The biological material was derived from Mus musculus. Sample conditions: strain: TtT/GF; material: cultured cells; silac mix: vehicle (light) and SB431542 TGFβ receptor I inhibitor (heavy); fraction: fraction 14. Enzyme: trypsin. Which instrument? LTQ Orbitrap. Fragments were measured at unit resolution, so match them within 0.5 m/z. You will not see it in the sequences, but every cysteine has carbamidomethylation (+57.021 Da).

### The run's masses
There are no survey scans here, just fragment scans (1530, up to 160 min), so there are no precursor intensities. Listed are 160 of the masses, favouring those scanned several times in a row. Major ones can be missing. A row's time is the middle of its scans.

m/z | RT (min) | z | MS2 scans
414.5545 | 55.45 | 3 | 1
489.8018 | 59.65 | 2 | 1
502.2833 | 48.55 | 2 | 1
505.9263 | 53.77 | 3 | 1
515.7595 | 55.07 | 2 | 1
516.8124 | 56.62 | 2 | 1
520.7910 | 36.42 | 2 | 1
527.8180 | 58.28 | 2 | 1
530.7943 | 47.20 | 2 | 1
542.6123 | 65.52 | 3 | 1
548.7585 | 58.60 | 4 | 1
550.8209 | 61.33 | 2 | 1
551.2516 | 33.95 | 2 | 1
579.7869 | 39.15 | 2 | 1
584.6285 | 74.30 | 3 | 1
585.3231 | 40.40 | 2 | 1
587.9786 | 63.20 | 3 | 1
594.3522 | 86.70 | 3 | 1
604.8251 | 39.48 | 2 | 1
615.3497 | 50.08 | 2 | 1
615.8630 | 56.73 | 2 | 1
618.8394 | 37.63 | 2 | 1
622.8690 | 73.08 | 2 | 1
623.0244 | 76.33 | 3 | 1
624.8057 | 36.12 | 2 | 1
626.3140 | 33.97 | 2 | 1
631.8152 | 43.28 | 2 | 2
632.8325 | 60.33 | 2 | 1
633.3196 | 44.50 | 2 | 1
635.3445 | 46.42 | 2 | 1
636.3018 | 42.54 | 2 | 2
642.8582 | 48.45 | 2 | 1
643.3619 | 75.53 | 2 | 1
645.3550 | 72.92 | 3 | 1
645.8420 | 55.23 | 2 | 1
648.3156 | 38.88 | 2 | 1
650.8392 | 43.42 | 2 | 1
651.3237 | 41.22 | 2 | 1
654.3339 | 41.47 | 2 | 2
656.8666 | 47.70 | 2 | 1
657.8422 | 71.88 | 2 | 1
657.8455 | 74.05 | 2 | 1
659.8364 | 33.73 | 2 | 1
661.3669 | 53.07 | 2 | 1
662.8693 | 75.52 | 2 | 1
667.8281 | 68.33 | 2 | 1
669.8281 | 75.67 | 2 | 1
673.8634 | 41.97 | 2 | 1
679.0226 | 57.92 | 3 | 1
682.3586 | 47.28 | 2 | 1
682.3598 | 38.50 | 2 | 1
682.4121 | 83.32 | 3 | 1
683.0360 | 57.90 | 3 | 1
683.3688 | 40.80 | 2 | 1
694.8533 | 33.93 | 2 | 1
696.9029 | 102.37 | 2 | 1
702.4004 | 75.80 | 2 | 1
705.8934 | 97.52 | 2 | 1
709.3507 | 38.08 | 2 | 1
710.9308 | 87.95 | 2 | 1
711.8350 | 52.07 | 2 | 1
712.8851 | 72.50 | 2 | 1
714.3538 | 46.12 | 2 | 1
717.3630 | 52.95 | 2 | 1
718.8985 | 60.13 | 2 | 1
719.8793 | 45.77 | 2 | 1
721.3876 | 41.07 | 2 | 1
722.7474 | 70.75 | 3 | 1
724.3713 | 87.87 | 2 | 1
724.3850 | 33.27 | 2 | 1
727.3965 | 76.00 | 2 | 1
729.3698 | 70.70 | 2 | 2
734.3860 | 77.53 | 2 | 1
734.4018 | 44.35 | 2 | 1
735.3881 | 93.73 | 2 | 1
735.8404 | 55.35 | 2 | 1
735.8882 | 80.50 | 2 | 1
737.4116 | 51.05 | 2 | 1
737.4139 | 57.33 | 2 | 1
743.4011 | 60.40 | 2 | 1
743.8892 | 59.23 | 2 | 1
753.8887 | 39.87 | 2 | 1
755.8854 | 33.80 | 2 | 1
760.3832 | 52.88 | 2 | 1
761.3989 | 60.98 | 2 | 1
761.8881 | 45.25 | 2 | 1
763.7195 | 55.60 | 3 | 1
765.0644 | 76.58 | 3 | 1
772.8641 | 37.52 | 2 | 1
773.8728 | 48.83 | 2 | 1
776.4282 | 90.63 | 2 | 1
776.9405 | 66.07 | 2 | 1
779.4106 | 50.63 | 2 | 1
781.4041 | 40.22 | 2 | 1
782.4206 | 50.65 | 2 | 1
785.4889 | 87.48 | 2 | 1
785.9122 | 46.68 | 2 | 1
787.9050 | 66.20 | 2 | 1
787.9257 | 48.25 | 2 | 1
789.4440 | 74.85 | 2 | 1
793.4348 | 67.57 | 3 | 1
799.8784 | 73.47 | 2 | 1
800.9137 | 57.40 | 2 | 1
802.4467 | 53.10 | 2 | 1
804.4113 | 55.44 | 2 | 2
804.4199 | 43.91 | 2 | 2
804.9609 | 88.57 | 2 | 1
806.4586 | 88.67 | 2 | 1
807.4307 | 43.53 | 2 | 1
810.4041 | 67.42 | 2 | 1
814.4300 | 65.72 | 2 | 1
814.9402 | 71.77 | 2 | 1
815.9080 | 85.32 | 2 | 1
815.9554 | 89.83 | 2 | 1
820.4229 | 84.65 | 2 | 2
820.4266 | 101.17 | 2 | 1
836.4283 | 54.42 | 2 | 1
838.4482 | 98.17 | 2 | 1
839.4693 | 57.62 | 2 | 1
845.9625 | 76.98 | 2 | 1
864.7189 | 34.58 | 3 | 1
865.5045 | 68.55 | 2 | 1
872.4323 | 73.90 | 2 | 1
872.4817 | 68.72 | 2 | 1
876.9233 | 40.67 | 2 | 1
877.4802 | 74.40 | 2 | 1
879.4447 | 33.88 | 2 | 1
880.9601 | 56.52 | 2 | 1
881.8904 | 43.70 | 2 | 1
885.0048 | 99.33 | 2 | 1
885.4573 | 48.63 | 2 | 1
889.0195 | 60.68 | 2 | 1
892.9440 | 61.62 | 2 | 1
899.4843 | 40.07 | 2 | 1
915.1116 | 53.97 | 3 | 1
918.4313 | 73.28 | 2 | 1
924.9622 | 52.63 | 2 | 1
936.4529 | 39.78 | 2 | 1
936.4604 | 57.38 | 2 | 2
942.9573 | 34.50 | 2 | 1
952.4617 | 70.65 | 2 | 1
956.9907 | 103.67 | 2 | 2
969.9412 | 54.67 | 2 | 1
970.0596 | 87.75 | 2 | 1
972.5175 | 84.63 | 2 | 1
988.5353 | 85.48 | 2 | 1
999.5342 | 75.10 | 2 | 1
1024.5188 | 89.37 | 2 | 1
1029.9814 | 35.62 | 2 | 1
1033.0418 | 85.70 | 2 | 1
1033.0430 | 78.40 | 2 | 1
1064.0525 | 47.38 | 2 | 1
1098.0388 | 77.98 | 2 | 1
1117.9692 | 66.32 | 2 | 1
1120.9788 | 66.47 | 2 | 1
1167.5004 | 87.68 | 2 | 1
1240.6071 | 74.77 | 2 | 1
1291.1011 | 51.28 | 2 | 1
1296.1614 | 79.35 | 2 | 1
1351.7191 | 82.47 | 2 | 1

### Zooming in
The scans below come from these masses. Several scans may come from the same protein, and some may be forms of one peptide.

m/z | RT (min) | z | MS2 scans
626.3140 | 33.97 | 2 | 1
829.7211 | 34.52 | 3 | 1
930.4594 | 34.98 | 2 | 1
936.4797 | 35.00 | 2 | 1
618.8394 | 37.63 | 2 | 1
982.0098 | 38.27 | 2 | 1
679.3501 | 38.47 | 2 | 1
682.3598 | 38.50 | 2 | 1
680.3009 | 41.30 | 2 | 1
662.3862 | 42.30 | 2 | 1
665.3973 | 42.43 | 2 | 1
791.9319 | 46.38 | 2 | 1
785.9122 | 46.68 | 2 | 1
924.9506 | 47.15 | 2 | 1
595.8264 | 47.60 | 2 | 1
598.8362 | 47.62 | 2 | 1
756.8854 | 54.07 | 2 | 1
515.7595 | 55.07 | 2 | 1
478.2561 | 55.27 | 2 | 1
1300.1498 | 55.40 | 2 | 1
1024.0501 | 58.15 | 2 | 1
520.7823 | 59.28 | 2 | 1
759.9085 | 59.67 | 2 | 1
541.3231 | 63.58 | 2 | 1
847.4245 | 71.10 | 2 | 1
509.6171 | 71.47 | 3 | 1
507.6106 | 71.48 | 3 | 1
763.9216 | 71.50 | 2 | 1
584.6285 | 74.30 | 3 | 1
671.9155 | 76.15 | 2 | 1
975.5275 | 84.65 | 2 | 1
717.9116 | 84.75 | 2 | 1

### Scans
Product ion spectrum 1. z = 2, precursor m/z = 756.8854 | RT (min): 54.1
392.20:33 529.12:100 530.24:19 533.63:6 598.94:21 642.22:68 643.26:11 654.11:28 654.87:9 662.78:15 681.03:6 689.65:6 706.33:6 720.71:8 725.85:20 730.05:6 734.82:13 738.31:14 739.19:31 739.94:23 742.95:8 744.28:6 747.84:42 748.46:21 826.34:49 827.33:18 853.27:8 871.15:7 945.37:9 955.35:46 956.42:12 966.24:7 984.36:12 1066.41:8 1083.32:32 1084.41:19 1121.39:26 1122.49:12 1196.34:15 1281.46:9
Potential peptides:
1) TSQLQEALLHCGR (99%)
Fragment matches: 392.20 is y3, 529.12 is y4, 642.22 is y5, 826.34 is y7, 955.35 is y8, 1083.32 is y9, 1196.34 is y10, 598.94 is y10^2, 662.78 is y11^2, 706.33 is y12^2, 871.15 is b8, 984.36 is b9, 1121.39 is b10, 1281.46 is b11, 738.31 is y6-NH3, 1066.41 is y9-NH3, 853.27 is b8-H2O, 966.24 is b9-H2O, 747.84 is parent-H2O^2, 643.26 is y5 iso1, 827.33 is y7 iso1, 956.42 is y8 iso1, 1084.41 is y9 iso1, 1122.49 is b10 iso1

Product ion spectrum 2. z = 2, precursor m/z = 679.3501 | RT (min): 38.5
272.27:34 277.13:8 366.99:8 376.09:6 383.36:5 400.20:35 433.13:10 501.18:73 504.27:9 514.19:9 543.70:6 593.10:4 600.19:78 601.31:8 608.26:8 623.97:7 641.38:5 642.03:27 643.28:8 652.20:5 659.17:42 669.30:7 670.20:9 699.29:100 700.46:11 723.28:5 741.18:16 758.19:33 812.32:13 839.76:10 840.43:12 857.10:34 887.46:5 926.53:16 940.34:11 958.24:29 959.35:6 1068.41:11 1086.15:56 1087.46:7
Potential peptides:
1) AAECNIVVTQPR (99%)
Fragment matches: 400.20 is y3, 501.18 is y4, 600.19 is y5, 699.29 is y6, 812.32 is y7, 926.53 is y8, 543.70 is y9^2, 608.26 is y10^2, 659.17 is b6, 758.19 is b7, 857.10 is b8, 958.24 is b9, 642.03 is b6-NH3, 741.18 is b7-NH3, 840.43 is b8-NH3, 940.34 is b9-H2O, 272.27 is y2 or b3, 1068.41 is b10-H2O or y9-H2O, 1086.15 is y9 or b10, 670.20 is parent-H2O^2, 601.31 is y5 iso1, 700.46 is y6 iso1, 959.35 is b9 iso1

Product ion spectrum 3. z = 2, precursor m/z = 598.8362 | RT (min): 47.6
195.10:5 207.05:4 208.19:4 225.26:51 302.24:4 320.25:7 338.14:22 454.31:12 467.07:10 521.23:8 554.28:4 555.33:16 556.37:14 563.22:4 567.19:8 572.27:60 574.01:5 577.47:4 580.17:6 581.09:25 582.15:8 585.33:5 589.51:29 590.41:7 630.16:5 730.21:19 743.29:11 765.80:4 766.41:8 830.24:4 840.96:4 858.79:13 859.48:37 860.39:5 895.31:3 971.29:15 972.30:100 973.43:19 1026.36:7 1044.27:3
Potential peptides:
1) SHLEYLSTLK[Label:13C(6)] (99%)
Fragment matches: 454.31 is y4, 567.19 is y5, 730.21 is y6, 859.48 is y7, 972.30 is y8, 555.33 is y9^2, 225.26 is b2, 338.14 is b3, 467.07 is b4, 630.16 is b5, 743.29 is b6, 830.24 is b7, 1044.27 is b9, 207.05 is b2-H2O, 320.25 is b3-H2O, 1026.36 is b9-H2O, 589.51 is parent-H2O^2, 860.39 is y7 iso1, 973.43 is y8 iso1

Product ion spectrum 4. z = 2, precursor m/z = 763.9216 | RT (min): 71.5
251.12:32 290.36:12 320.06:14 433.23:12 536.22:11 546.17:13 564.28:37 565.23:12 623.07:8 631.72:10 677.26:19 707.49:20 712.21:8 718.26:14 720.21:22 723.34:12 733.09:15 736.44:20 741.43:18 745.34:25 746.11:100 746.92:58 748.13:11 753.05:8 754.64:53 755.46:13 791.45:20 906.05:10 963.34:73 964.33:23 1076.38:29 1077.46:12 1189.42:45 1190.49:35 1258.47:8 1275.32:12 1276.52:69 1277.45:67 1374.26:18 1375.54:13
Potential peptides:
1) LHSLLGDYYQAIK[Label:13C(6)] (99%)
Fragment matches: 791.45 is y6, 963.34 is y8, 1076.38 is y9, 1189.42 is y10, 1276.52 is y11, 707.49 is y12^2, 251.12 is b2, 564.28 is b5, 736.44 is b7, 1258.47 is y11-H2O, 433.23 is b4-H2O, 546.17 is b5-H2O, 718.26 is b7-H2O, 536.22 is a5, 320.06 is b3-H2O or y3-NH3, 754.64 is parent-H2O^2, 565.23 is b5 iso1, 964.33 is y8 iso1, 1077.46 is y9 iso1, 1277.45 is y11 iso1

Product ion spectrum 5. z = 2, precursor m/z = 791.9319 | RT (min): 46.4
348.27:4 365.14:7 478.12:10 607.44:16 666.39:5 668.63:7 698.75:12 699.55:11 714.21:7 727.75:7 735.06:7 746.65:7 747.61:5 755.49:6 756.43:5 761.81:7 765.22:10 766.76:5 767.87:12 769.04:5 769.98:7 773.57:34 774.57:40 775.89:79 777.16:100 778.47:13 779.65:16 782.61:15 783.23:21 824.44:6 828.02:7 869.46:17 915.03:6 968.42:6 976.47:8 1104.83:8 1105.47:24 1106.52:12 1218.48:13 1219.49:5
Potential peptides:
1) NHLLHVFDEYK[Label:13C(6)]R[Label:13C(6)] (99%)
Fragment matches: 607.44 is y4, 869.46 is y6, 968.42 is y7, 1218.48 is y9, 666.39 is y10^2, 735.06 is y11^2, 365.14 is b3, 714.21 is b6, 976.47 is b8, 348.27 is b3-NH3, 478.12 is b4 or y3, 1105.47 is y8 or b9, 782.61 is parent-H2O^2, 1219.49 is y9 iso1

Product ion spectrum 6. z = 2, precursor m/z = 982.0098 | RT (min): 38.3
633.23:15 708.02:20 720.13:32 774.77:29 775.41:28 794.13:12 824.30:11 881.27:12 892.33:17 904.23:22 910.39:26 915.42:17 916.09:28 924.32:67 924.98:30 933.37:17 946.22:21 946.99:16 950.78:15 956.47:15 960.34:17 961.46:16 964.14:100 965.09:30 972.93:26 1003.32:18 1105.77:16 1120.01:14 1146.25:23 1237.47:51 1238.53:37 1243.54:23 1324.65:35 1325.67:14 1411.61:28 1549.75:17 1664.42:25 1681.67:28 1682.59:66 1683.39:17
Potential peptides:
1) DSLVHSSPHVALSHVDTR[Label:13C(6)] (99%)
Fragment matches: 633.23 is y5, 720.13 is y6, 904.23 is y8, 1003.32 is y9, 1237.47 is y11, 1324.65 is y12, 1411.61 is y13, 824.30 is y15^2, 924.32 is y17^2, 960.34 is b9, 1243.54 is b12, 1681.67 is b16, 708.02 is b7-H2O, 774.77 is y14^2 or b15-H2O^2, 972.93 is parent-H2O^2, 1238.53 is y11 iso1, 1325.67 is y12 iso1

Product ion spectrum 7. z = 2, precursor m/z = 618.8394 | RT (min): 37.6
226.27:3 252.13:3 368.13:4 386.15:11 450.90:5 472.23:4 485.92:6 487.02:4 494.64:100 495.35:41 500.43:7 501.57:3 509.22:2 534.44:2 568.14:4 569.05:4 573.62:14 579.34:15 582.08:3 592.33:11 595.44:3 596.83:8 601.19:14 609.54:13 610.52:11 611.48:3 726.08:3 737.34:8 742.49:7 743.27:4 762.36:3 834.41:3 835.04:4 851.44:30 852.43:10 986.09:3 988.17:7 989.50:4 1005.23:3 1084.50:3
Potential peptides:
1) TFHNLEGSVVK[Label:13C(6)] (99%)
Fragment matches: 252.13 is y2, 495.35 is y5, 737.34 is y7, 851.44 is y8, 494.64 is y9^2, 386.15 is b3, 742.49 is b6, 1084.50 is b10, 834.41 is y8-NH3, 368.13 is b3-H2O, 595.44 is b5-H2O, 472.23 is a4, 609.54 is parent-H2O^2, 852.43 is y8 iso1

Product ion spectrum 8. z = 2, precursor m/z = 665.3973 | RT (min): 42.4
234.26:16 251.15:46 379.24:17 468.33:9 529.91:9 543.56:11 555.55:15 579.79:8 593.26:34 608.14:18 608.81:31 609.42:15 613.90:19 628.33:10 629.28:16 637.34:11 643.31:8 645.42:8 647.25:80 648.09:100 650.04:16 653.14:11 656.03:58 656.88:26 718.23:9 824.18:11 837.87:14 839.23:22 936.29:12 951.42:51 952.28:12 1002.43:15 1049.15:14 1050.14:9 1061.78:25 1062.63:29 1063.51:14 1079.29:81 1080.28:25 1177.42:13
Potential peptides:
1) LHQLTETLIQK[Label:13C(6)] (99%)
Fragment matches: 608.14 is y5, 951.42 is y8, 1079.29 is y9, 608.81 is y10^2, 251.15 is b2, 379.24 is b3, 593.26 is b5, 936.29 is b8, 1177.42 is b10, 656.03 is parent-H2O^2, 952.28 is y8 iso1, 1080.28 is y9 iso1

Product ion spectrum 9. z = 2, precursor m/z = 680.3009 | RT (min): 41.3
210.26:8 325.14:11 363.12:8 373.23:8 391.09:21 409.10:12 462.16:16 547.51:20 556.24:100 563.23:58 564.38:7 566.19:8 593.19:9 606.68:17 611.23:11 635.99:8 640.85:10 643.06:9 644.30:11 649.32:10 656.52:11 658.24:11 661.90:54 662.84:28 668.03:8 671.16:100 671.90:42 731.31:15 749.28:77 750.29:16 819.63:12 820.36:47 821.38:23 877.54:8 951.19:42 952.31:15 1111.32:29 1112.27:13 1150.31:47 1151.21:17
Potential peptides:
1) FTCMAWTHDGK[Label:13C(6)] (99%)
Fragment matches: 210.26 is y2, 325.14 is y3, 462.16 is y4, 563.23 is y5, 749.28 is y6, 820.36 is y7, 951.19 is y8, 1111.32 is y9, 556.24 is y9^2, 606.68 is y10^2, 409.10 is b3, 611.23 is b5, 1150.31 is b9, 731.31 is y6-H2O, 391.09 is b3-H2O, 593.19 is b5-H2O, 671.16 is parent-H2O^2, 564.38 is y5 iso1, 750.29 is y6 iso1, 821.38 is y7 iso1, 952.31 is y8 iso1, 1112.27 is y9 iso1, 1151.21 is b9 iso1

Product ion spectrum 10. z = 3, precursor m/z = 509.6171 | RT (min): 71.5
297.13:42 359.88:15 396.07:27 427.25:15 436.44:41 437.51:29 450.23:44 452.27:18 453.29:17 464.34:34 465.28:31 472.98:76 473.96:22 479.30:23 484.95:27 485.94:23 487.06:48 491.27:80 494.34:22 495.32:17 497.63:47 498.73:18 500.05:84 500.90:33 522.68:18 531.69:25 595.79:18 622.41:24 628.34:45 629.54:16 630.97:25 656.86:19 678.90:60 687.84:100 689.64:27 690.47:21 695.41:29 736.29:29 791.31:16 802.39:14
Potential peptides:
1) LHSLLGDYYQAIK[Label:13C(6)] (99%)
Fragment matches: 628.34 is y5, 791.31 is y6, 396.07 is y6^2, 736.29 is b7, 450.23 is b8^2, 531.69 is b9^2, 687.84 is b12^2, 359.88 is b7-H2O^2, 622.41 is b11-H2O^2, 595.79 is b10^2 or y10^2

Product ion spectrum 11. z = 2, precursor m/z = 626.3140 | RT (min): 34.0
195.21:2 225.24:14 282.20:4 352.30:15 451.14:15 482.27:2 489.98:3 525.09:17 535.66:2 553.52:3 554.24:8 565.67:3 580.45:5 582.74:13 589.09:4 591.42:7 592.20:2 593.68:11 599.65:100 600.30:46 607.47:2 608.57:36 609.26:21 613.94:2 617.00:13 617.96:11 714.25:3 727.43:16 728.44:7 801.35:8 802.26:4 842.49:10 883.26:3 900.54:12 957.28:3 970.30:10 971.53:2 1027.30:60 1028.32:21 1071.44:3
Potential peptides:
1) SHGQDYLVGNR[Label:13C(6)] (99%)
Fragment matches: 352.30 is y3, 451.14 is y4, 727.43 is y6, 842.49 is y7, 970.30 is y8, 1027.30 is y9, 582.74 is y10^2, 225.24 is b2, 282.20 is b3, 525.09 is b5, 801.35 is b7, 900.54 is b8, 957.28 is b9, 1071.44 is b10, 883.26 is b8-NH3, 728.44 is y6 iso1, 802.26 is b7 iso1, 1028.32 is y9 iso1

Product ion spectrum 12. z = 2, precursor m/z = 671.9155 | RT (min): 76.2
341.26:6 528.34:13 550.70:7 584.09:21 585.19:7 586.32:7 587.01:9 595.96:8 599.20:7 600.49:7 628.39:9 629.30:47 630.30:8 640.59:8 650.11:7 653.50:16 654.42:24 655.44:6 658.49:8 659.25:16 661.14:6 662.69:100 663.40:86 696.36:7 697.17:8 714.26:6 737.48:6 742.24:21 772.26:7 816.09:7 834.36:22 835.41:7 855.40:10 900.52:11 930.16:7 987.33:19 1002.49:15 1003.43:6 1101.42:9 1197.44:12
Potential peptides:
1) QLVFLLPEHLK[Label:13C(6)] (99%)
Fragment matches: 629.30 is y5, 742.24 is y6, 855.40 is y7, 1002.49 is y8, 1101.42 is y9, 341.26 is b3, 714.26 is b6, 696.36 is b6-H2O, 662.69 is parent-H2O^2, 630.30 is y5 iso1, 1003.43 is y8 iso1

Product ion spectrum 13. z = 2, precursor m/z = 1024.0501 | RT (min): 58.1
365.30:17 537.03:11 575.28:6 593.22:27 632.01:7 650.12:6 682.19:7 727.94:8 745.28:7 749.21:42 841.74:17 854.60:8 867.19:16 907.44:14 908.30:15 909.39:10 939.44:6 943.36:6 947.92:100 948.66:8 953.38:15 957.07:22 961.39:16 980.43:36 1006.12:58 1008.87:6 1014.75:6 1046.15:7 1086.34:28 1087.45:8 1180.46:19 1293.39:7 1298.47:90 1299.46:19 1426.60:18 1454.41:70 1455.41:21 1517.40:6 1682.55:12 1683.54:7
Potential peptides:
1) SVVLMSHLGR[Label:13C(6)]PDGVPMPDK[Label:13C(6)] (99%)
Fragment matches: 365.30 is y3, 593.22 is y5, 749.21 is y7, 961.39 is y9, 1180.46 is y11, 1293.39 is y12, 1517.40 is y14, 980.43 is y18^2, 867.19 is b8, 1086.34 is b10, 1298.47 is b12, 1454.41 is b14, 727.94 is b14^2, 1682.55 is b16, 841.74 is b16^2, 947.92 is b18^2, 575.28 is y5-H2O, 943.36 is y9-H2O, 1426.60 is a14, 1014.75 is parent-H2O^2, 1087.45 is b10 iso1, 1299.46 is b12 iso1, 1455.41 is b14 iso1, 1683.54 is b16 iso1

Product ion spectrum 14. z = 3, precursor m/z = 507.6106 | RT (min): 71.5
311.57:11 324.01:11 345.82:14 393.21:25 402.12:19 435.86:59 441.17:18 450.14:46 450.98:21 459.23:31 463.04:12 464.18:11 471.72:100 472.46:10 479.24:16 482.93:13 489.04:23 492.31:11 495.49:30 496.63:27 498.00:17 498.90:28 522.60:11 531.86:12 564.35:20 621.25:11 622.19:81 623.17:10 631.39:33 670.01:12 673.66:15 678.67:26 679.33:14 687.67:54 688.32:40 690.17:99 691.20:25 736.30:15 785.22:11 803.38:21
Against scan 4, the neutral mass is about 6.02 Da lighter. Shared peaks include scan 4's b5 and b7. Shifted by that mass: scan 4's y6 to 785.22.
Potential peptides:
1) LHSLLGDYYQAIK (99%)
Fragment matches: 459.23 is y4, 622.19 is y5, 785.22 is y6, 393.21 is y6^2, 479.24 is y8^2, 564.35 is b5, 621.25 is b6, 736.30 is b7, 450.14 is b8^2, 531.86 is b9^2, 631.39 is b11^2, 687.67 is b12^2, 311.57 is b6^2 or y5^2, 441.17 is y4-H2O or b8-H2O^2, 623.17 is y5 iso1

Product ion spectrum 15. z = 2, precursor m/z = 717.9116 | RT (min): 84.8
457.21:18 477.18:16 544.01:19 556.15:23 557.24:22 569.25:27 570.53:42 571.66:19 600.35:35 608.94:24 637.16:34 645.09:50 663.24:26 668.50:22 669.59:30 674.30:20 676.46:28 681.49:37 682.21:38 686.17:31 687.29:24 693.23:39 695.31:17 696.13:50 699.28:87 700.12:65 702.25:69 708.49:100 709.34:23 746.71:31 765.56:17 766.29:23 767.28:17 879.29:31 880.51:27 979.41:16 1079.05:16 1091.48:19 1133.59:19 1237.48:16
Potential peptides:
1) VPFLVLECPNLK[Label:13C(6)] (99%)
Fragment matches: 477.18 is y4, 637.16 is y5, 766.29 is y6, 879.29 is y7, 1091.48 is y9, 668.50 is y11^2, 457.21 is b4, 556.15 is b5, 708.49 is parent-H2O^2

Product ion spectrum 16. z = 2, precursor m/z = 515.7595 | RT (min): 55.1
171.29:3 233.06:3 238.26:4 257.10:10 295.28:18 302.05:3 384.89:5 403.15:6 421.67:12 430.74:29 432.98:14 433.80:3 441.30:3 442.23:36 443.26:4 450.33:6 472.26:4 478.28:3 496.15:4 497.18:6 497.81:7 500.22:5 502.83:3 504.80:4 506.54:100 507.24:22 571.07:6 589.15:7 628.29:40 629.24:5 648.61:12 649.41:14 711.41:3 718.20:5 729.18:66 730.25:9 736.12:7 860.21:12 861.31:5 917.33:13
Potential peptides:
1) LGMTDAFGGR[Label:13C(6)] (99%)
Fragment matches: 238.26 is y2, 295.28 is y3, 442.23 is y4, 257.10 is y5^2, 628.29 is y6, 729.18 is y7, 860.21 is y8, 430.74 is y8^2, 917.33 is y9, 302.05 is b3, 403.15 is b4, 589.15 is b6, 736.12 is b7, 496.15 is y5-NH3, 711.41 is y7-H2O, 421.67 is y8-H2O^2, 500.22 is b5-H2O, 571.07 is b6-H2O, 718.20 is b7-H2O, 506.54 is parent-H2O^2, 443.26 is y4 iso1, 629.24 is y6 iso1, 730.25 is y7 iso1, 861.31 is y8 iso1

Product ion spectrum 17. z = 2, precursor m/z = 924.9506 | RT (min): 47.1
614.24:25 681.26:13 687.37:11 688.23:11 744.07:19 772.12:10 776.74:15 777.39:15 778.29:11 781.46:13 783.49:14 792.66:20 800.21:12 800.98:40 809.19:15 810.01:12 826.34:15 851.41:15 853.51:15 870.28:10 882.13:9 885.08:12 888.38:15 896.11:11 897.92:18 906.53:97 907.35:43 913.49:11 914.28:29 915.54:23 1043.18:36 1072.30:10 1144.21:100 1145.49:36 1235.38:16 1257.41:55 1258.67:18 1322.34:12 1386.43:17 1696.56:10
Potential peptides:
1) FTNTQITEHYSTCIK[Label:13C(6)] (99%)
Fragment matches: 614.24 is y5, 777.39 is y6, 914.28 is y7, 1043.18 is y8, 1144.21 is y9, 1257.41 is y10, 744.07 is y12^2, 800.98 is y13^2, 851.41 is y14^2, 1072.30 is b9, 1235.38 is b10, 1322.34 is b11, 1696.56 is b14, 687.37 is b6-H2O, 688.23 is b6-NH3

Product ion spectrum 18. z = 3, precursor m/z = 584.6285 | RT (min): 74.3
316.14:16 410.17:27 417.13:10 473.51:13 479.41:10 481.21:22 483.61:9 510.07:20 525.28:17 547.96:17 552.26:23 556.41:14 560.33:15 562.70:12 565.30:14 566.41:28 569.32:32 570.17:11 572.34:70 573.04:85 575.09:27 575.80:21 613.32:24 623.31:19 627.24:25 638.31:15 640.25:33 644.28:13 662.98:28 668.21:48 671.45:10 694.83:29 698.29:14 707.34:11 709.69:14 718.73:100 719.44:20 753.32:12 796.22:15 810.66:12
Potential peptides:
1) WETPYMHALAAAAASR[Label:13C(6)] (99%)
Fragment matches: 410.17 is y4, 481.21 is y5, 552.26 is y6, 623.31 is y7, 668.21 is y13^2, 718.73 is y14^2, 316.14 is b2, 417.13 is b3, 565.30 is b9^2, 707.34 is b13^2, 627.24 is b11-H2O^2, 698.29 is b13-H2O^2

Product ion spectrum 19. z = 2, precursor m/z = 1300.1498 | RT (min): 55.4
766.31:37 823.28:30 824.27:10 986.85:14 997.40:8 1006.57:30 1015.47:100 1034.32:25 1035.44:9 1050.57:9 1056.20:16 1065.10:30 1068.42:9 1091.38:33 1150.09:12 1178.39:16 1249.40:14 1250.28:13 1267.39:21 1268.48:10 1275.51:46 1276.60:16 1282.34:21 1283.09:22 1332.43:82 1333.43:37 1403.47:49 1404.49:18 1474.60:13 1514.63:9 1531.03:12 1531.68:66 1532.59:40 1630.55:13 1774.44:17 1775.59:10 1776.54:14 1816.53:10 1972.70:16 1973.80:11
Potential peptides:
1) GENGIVGPTGSVGAAGPSGPNGPPGPVGSR (99%)
Fragment matches: 823.28 is y9, 1034.32 is y11, 1091.38 is y12, 1275.51 is y14, 1332.43 is y15, 1403.47 is y16, 1474.60 is y17, 1531.68 is y18, 1630.55 is y19, 1972.70 is y23, 986.85 is y23^2, 1015.47 is y24^2, 1065.10 is y25^2, 1150.09 is y27^2, 1068.42 is b12, 1267.39 is b15, 1776.54 is b21, 1514.63 is y18-NH3, 1249.40 is b15-H2O, 766.31 is y8 or y18^2, 1178.39 is y13 or b14-H2O, 824.27 is y9 iso1, 1035.44 is y11 iso1, 1250.28 is b15-H2O iso1, 1268.48 is b15 iso1, 1276.60 is y14 iso1, 1333.43 is y15 iso1, 1532.59 is y18 iso1, 1973.80 is y23 iso1

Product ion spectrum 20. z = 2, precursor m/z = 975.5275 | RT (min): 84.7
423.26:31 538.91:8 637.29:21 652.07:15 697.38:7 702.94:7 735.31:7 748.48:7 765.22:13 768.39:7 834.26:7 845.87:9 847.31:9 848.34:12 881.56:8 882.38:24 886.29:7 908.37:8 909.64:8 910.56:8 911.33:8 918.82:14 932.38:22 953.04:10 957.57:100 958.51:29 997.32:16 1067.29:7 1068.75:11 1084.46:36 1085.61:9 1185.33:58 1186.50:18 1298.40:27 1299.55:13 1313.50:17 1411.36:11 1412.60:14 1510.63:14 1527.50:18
Potential peptides:
1) IPLSQLLTSDNMTINQR[Label:13C(6)] (99%)
Fragment matches: 423.26 is y3, 637.29 is y5, 768.39 is y6, 882.38 is y7, 997.32 is y8, 1084.46 is y9, 1185.33 is y10, 1298.40 is y11, 1411.36 is y12, 918.82 is y16^2, 538.91 is b5, 652.07 is b6, 765.22 is b7, 1313.50 is b12, 1527.50 is b14, 1067.29 is y9-NH3, 697.38 is y12-H2O^2, 748.48 is b7-NH3, 848.34 is b8-H2O, 1510.63 is b14-NH3, 1085.61 is y9 iso1, 1186.50 is y10 iso1, 1299.55 is y11 iso1

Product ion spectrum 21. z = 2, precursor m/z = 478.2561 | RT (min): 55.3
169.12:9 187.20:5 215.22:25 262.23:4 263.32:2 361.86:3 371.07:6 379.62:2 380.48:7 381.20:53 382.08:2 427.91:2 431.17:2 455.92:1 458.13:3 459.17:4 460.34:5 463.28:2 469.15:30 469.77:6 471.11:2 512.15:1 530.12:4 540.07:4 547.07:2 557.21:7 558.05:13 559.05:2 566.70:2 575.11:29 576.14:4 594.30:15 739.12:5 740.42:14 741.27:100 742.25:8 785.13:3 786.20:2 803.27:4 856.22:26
Potential peptides:
1) VDFNVPMK[Label:13C(6)] (99%)
Fragment matches: 381.20 is y3, 594.30 is y5, 741.27 is y6, 371.07 is y6^2, 856.22 is y7, 215.22 is b2, 575.11 is b5, 803.27 is b7, 458.13 is b4-H2O, 459.17 is b4-NH3, 557.21 is b5-H2O, 558.05 is b5-NH3, 785.13 is b7-H2O, 187.20 is a2, 469.15 is parent-H2O^2, 382.08 is y3 iso1, 559.05 is b5-NH3 iso1, 576.14 is b5 iso1, 742.25 is y6 iso1

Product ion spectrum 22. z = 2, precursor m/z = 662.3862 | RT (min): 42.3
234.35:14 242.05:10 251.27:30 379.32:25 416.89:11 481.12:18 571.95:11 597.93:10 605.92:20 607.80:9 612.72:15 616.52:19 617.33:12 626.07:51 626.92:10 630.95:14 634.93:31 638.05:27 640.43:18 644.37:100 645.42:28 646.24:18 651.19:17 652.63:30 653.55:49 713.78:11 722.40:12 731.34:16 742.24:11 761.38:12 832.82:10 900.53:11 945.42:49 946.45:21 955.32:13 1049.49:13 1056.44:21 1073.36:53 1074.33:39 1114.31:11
Relative to scan 8, this peptide measures about 6.02 Da lighter. Recurring here: that scan's b2 and b3. Shifted by that mass, divided by the ion's charge: that scan's y8 to 945.42, y9 to 1073.36, y10^2 to 605.92.
Potential peptides:
1) LHQLTETLIQK (99%)
Fragment matches: 731.34 is y6, 416.89 is y7^2, 945.42 is y8, 1073.36 is y9, 605.92 is y10^2, 251.27 is b2, 379.32 is b3, 722.40 is b6, 1049.49 is b9, 1056.44 is y9-NH3, 653.55 is parent-H2O^2, 946.45 is y8 iso1, 1074.33 is y9 iso1

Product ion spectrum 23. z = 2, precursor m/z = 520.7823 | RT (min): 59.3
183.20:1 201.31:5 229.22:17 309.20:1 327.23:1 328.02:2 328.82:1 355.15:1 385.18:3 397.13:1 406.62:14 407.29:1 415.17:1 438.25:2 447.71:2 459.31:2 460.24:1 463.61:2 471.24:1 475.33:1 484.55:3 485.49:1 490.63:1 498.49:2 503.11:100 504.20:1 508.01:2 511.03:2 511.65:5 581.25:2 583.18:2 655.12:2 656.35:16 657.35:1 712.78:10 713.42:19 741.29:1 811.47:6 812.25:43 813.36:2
Potential peptides:
1) VEVGPVCFK[Label:13C(6)] (99%)
Fragment matches: 656.35 is y5, 713.42 is y6, 812.25 is y7, 406.62 is y7^2, 229.22 is b2, 328.02 is b3, 385.18 is b4, 201.31 is a2, 511.65 is parent-H2O^2, 657.35 is y5 iso1, 813.36 is y7 iso1

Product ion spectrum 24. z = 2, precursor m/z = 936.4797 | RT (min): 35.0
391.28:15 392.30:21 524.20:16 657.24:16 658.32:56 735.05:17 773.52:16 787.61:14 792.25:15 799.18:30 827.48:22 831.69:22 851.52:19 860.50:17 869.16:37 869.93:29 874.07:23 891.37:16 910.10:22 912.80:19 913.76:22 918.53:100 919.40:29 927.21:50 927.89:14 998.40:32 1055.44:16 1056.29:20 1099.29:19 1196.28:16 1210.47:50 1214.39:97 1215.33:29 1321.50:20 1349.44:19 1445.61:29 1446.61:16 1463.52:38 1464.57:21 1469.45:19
Potential peptides:
1) FAALMQHQATDK[Label:13C(6)]DQAGK[Label:13C(6)] (99%)
Fragment matches: 524.20 is y5, 658.32 is y6, 874.07 is y8, 1210.47 is y11, 1469.45 is y13, 827.48 is y15^2, 799.18 is b7, 998.40 is b9, 1099.29 is b10, 1214.39 is b11, 1463.52 is b13, 860.50 is b16^2, 1055.44 is y10-H2O, 1056.29 is y10-NH3, 1321.50 is y12-NH3, 1196.28 is b11-H2O, 1445.61 is b13-H2O, 1215.33 is b11 iso1, 1464.57 is b13 iso1

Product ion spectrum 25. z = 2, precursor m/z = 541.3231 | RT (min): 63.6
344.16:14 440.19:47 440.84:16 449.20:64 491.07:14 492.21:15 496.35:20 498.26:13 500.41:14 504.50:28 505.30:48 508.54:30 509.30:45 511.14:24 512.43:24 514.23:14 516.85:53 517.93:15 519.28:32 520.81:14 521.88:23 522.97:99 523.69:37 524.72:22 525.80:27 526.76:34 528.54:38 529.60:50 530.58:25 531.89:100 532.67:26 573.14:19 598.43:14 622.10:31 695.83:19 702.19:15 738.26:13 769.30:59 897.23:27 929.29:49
Potential peptides:
1) ALQFLEQVK[Label:13C(6)] (99%)
Fragment matches: 509.30 is y4, 622.10 is y5, 769.30 is y6, 897.23 is y7, 449.20 is y7^2, 573.14 is b5, 702.19 is b6, 929.29 is b8, 491.07 is y4-H2O, 531.89 is parent-H2O^2

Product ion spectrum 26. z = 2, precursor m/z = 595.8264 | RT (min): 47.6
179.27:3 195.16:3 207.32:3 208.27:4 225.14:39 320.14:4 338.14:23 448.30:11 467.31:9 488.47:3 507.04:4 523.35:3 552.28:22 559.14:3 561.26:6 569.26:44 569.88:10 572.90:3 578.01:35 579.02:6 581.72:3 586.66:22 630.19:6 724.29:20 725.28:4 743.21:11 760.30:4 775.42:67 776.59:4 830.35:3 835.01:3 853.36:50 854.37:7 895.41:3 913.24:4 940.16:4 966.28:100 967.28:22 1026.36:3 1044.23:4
Compared with scan 3, the neutral mass is about 6.02 Da lighter. Recurring here: scan 3's b2, b3, b4, b5, b6 and b7. Moved by the same mass: that scan's y4 to 448.30, y5 to 561.26, y6 to 724.29, y7 to 853.36, y8 to 966.28.
Potential peptides:
1) SHLEYLSTLK (99%)
Fragment matches: 448.30 is y4, 561.26 is y5, 724.29 is y6, 853.36 is y7, 966.28 is y8, 552.28 is y9^2, 225.14 is b2, 338.14 is b3, 467.31 is b4, 630.19 is b5, 743.21 is b6, 830.35 is b7, 320.14 is b3-H2O, 913.24 is b8-H2O, 1026.36 is b9-H2O, 586.66 is parent-H2O^2, 854.37 is y7 iso1, 967.28 is y8 iso1

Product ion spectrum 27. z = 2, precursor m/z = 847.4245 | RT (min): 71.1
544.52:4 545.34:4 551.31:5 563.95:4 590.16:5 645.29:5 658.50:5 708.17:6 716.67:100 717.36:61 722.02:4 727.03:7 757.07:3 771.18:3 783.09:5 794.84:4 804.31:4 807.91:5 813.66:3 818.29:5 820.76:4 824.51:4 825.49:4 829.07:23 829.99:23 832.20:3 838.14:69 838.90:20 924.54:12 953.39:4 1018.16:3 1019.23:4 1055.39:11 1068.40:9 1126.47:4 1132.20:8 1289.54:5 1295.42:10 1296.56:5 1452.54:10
Potential peptides:
1) QLYYAMEHLGTSFK[Label:13C(6)] (99%)
Fragment matches: 545.34 is y5, 658.50 is y6, 924.54 is y8, 1055.39 is y9, 1126.47 is y10, 563.95 is y10^2, 1452.54 is y12, 727.03 is y12^2, 551.31 is b4-NH3, 1019.23 is b8-NH3, 838.14 is parent-H2O^2

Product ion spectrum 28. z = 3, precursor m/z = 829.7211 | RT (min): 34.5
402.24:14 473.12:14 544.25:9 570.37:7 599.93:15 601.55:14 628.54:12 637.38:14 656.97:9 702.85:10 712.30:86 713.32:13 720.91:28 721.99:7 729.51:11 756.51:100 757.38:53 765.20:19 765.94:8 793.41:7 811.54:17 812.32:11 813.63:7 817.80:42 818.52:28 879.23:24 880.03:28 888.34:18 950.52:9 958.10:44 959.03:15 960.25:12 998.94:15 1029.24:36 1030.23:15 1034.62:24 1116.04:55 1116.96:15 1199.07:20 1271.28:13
Potential peptides:
1) QQPPHGGGTGGGGGAGGQAMDPAAAGPTK (90%)
Fragment matches: 402.24 is y4, 473.12 is y5, 544.25 is y6, 712.30 is y8, 958.10 is y10, 1029.24 is y11, 950.52 is y24^2, 1116.04 is y27^2, 637.38 is b16^2, 765.20 is b19^2, 888.34 is b21^2, 599.93 is b15-H2O^2, 720.91 is b18-H2O^2, 879.23 is b21-H2O^2, 998.94 is b24-H2O^2, 1034.62 is b25-H2O^2, 713.32 is y8 iso1, 959.03 is y10 iso1, 1030.23 is y11 iso1

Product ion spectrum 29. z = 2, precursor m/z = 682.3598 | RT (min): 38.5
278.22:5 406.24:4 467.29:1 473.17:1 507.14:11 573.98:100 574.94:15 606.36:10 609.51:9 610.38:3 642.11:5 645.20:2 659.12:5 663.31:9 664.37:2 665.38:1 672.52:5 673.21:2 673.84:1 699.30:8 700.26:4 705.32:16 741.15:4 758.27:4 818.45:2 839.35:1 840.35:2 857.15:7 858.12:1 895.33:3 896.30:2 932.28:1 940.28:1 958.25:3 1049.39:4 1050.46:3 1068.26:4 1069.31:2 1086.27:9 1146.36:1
Relative to scan 2, this peptide measures about 6.02 Da heavier. Shared peaks include scan 2's b6, b7, b8 and b9. Shifted by that mass: that scan's y3 to 406.24, y4 to 507.14, y5 to 606.36, y6 to 705.32.
Potential peptides:
1) AAECNIVVTQPR[Label:13C(6)] (99%)
Fragment matches: 278.22 is y2, 406.24 is y3, 507.14 is y4, 606.36 is y5, 705.32 is y6, 659.12 is b6, 758.27 is b7, 857.15 is b8, 958.25 is b9, 1086.27 is b10, 642.11 is b6-NH3, 741.15 is b7-NH3, 1068.26 is b10-H2O, 858.12 is b8 iso1

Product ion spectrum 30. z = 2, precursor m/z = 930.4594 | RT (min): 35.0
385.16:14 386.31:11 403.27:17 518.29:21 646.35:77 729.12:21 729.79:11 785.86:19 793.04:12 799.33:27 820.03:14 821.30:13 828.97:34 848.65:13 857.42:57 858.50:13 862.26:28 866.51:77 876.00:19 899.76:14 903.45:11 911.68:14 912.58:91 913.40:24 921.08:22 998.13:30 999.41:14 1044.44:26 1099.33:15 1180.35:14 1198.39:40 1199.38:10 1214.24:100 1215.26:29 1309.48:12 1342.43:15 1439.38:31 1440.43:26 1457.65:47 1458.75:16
Compared with scan 24, this peptide measures about 12.04 Da lighter. Recurring here: that scan's b7, b9, b10 and b11. Shifted by that mass, divided by the ion's charge: that scan's y6 to 646.35, y8 to 862.26, y11 to 1198.39, y13 to 1457.65, y15^2 to 821.30.
Potential peptides:
1) FAALMQHQATDKDQAGK (99%)
Fragment matches: 518.29 is y5, 646.35 is y6, 862.26 is y8, 1198.39 is y11, 1457.65 is y13, 785.86 is y14^2, 821.30 is y15^2, 799.33 is b7, 998.13 is b9, 1099.33 is b10, 1214.24 is b11, 1342.43 is b12, 828.97 is b15^2, 1044.44 is y10-NH3, 1309.48 is y12-NH3, 385.16 is b4-H2O or y4-H2O, 403.27 is y4 or b4, 729.79 is y13^2 or b13^2, 857.42 is b16^2 or y16^2, 1199.38 is y11 iso1, 1215.26 is b11 iso1, 1458.75 is y13 iso1

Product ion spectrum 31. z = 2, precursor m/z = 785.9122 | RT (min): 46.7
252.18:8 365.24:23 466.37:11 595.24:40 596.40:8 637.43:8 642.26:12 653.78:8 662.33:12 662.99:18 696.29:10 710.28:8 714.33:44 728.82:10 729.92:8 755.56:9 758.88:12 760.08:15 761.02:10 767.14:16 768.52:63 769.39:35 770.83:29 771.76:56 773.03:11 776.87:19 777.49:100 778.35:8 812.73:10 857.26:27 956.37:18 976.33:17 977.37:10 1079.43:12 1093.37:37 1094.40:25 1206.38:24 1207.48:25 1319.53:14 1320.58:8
Against scan 5, the neutral mass is about 12.04 Da lighter. The peaks in common include scan 5's b3, b6 and b8. Moved by the same mass, divided by the ion's charge: scan 5's y4 to 595.24, y6 to 857.26, y7 to 956.37, y9 to 1206.38, y11^2 to 728.82.
Potential peptides:
1) NHLLHVFDEYKR (99%)
Fragment matches: 595.24 is y4, 710.28 is y5, 857.26 is y6, 956.37 is y7, 1093.37 is y8, 1206.38 is y9, 1319.53 is y10, 728.82 is y11^2, 252.18 is b2, 365.24 is b3, 714.33 is b6, 976.33 is b8, 696.29 is b6-H2O, 776.87 is parent-H2O^2, 596.40 is y4 iso1, 977.37 is b8 iso1, 1094.40 is y8 iso1, 1320.58 is y10 iso1

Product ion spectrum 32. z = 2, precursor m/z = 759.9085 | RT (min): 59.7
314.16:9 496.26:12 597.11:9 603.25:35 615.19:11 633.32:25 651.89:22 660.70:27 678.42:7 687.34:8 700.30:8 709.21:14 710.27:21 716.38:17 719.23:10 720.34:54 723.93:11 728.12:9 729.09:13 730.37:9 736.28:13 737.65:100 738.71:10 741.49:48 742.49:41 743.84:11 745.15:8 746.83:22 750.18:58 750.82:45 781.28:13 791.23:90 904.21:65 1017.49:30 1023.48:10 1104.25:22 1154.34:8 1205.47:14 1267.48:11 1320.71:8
Potential peptides:
1) TPDTSLLASHMLAR[Label:13C(6)] (99%)
Fragment matches: 496.26 is y4, 633.32 is y5, 720.34 is y6, 791.23 is y7, 904.21 is y8, 1017.49 is y9, 1205.47 is y11, 603.25 is y11^2, 709.21 is y13^2, 314.16 is b3, 615.19 is b6, 728.12 is b7, 1023.48 is b10, 1154.34 is b11, 1267.48 is b12, 651.89 is y12-H2O^2, 597.11 is b6-H2O, 710.27 is b7-H2O, 781.28 is b8-H2O, 660.70 is y12^2 or b13-H2O^2, 750.82 is parent-H2O^2

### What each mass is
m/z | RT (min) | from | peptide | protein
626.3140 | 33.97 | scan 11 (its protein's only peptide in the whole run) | SHGQDYLVGNR[Label:13C(6)] | Gsta1 (or a close relative) (rests on one peptide)
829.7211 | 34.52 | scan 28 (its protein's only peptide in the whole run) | QQPPHGGGTGGGGGAGGQAMDPAAAGPTK | Foxf1 (rests on one peptide)
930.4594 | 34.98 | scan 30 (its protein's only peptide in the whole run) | FAALMQHQATDKDQAGK | Dbr1 (rests on one peptide)
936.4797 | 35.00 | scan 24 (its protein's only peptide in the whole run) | FAALMQHQATDK[Label:13C(6)]DQAGK[Label:13C(6)] | Dbr1 (rests on one peptide)
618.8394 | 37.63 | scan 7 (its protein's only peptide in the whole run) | TFHNLEGSVVK[Label:13C(6)] | Ermp1 (rests on one peptide)
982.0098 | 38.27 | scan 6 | DSLVHSSPHVALSHVDTR[Label:13C(6)] | Ptgfrn
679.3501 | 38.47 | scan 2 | AAECNIVVTQPR | Dhx9
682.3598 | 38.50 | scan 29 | AAECNIVVTQPR[Label:13C(6)] | Dhx9
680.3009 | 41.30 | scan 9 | FTCMAWTHDGK[Label:13C(6)] | Prep
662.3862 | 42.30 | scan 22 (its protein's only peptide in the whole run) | LHQLTETLIQK | Golga5 (rests on one peptide)
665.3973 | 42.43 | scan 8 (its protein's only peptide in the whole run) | LHQLTETLIQK[Label:13C(6)] | Golga5 (rests on one peptide)
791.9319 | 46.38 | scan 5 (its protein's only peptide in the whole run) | NHLLHVFDEYK[Label:13C(6)]R[Label:13C(6)] | Anxa4 (rests on one peptide)
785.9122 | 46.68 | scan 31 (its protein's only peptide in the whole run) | NHLLHVFDEYKR | Anxa4 (rests on one peptide)
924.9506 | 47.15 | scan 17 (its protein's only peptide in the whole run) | FTNTQITEHYSTCIK[Label:13C(6)] | Ncaph (rests on one peptide)
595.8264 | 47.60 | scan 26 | SHLEYLSTLK | Slc3a2
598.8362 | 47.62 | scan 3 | SHLEYLSTLK[Label:13C(6)] | Slc3a2
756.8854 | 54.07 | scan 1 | TSQLQEALLHCGR | Dst
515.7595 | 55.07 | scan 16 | LGMTDAFGGR[Label:13C(6)] | Serpinb6
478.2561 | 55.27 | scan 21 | VDFNVPMK[Label:13C(6)] | Pgk1 (or a close relative)
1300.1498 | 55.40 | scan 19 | GENGIVGPTGSVGAAGPSGPNGPPGPVGSR | Col1a2
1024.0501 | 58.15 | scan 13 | SVVLMSHLGR[Label:13C(6)]PDGVPMPDK[Label:13C(6)] | Pgk1
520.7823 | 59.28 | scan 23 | VEVGPVCFK[Label:13C(6)] | Col1a2
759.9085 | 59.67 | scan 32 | TPDTSLLASHMLAR[Label:13C(6)] | Ptgfrn
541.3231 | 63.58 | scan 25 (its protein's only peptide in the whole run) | ALQFLEQVK[Label:13C(6)] | Cct6a (rests on one peptide)
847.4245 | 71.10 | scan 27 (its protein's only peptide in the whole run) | QLYYAMEHLGTSFK[Label:13C(6)] | P3h3 (rests on one peptide)
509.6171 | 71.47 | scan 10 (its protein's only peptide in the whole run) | LHSLLGDYYQAIK[Label:13C(6)] | Eif3l (rests on one peptide)
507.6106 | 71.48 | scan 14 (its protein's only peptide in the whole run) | LHSLLGDYYQAIK | Eif3l (rests on one peptide)
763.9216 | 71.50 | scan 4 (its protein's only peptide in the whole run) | LHSLLGDYYQAIK[Label:13C(6)] | Eif3l (rests on one peptide)
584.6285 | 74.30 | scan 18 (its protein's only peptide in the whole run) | WETPYMHALAAAAASR[Label:13C(6)] | Gamt (rests on one peptide)
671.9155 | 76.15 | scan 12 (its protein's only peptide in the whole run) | QLVFLLPEHLK[Label:13C(6)] | Rnaseh2b (rests on one peptide)
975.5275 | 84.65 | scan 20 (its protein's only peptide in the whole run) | IPLSQLLTSDNMTINQR[Label:13C(6)] | Esyt2 (rests on one peptide)
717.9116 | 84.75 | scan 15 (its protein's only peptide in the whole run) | VPFLVLECPNLK[Label:13C(6)] | Ostc (rests on one peptide)

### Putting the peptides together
- Scans 6 and 32: 2 peptides of Prostaglandin F2 receptor negative regulator (Ptgfrn, Q9WV91). These scans cover residues 320-333 and 337-354 of its 879 residues.
- Scans 13 and 21: 2 peptides of Phosphoglycerate kinase 1 (Pgk1, P09411). These scans cover residues 23-30 and 57-75 of its 417 residues. 1 of the peptides could also come from a close relative.
- Scans 19 and 23: 2 peptides of Collagen alpha-2(I) chain (Col1a2, Q01149). These scans cover residues 754-783 and 1364-1372 of its 1372 residues.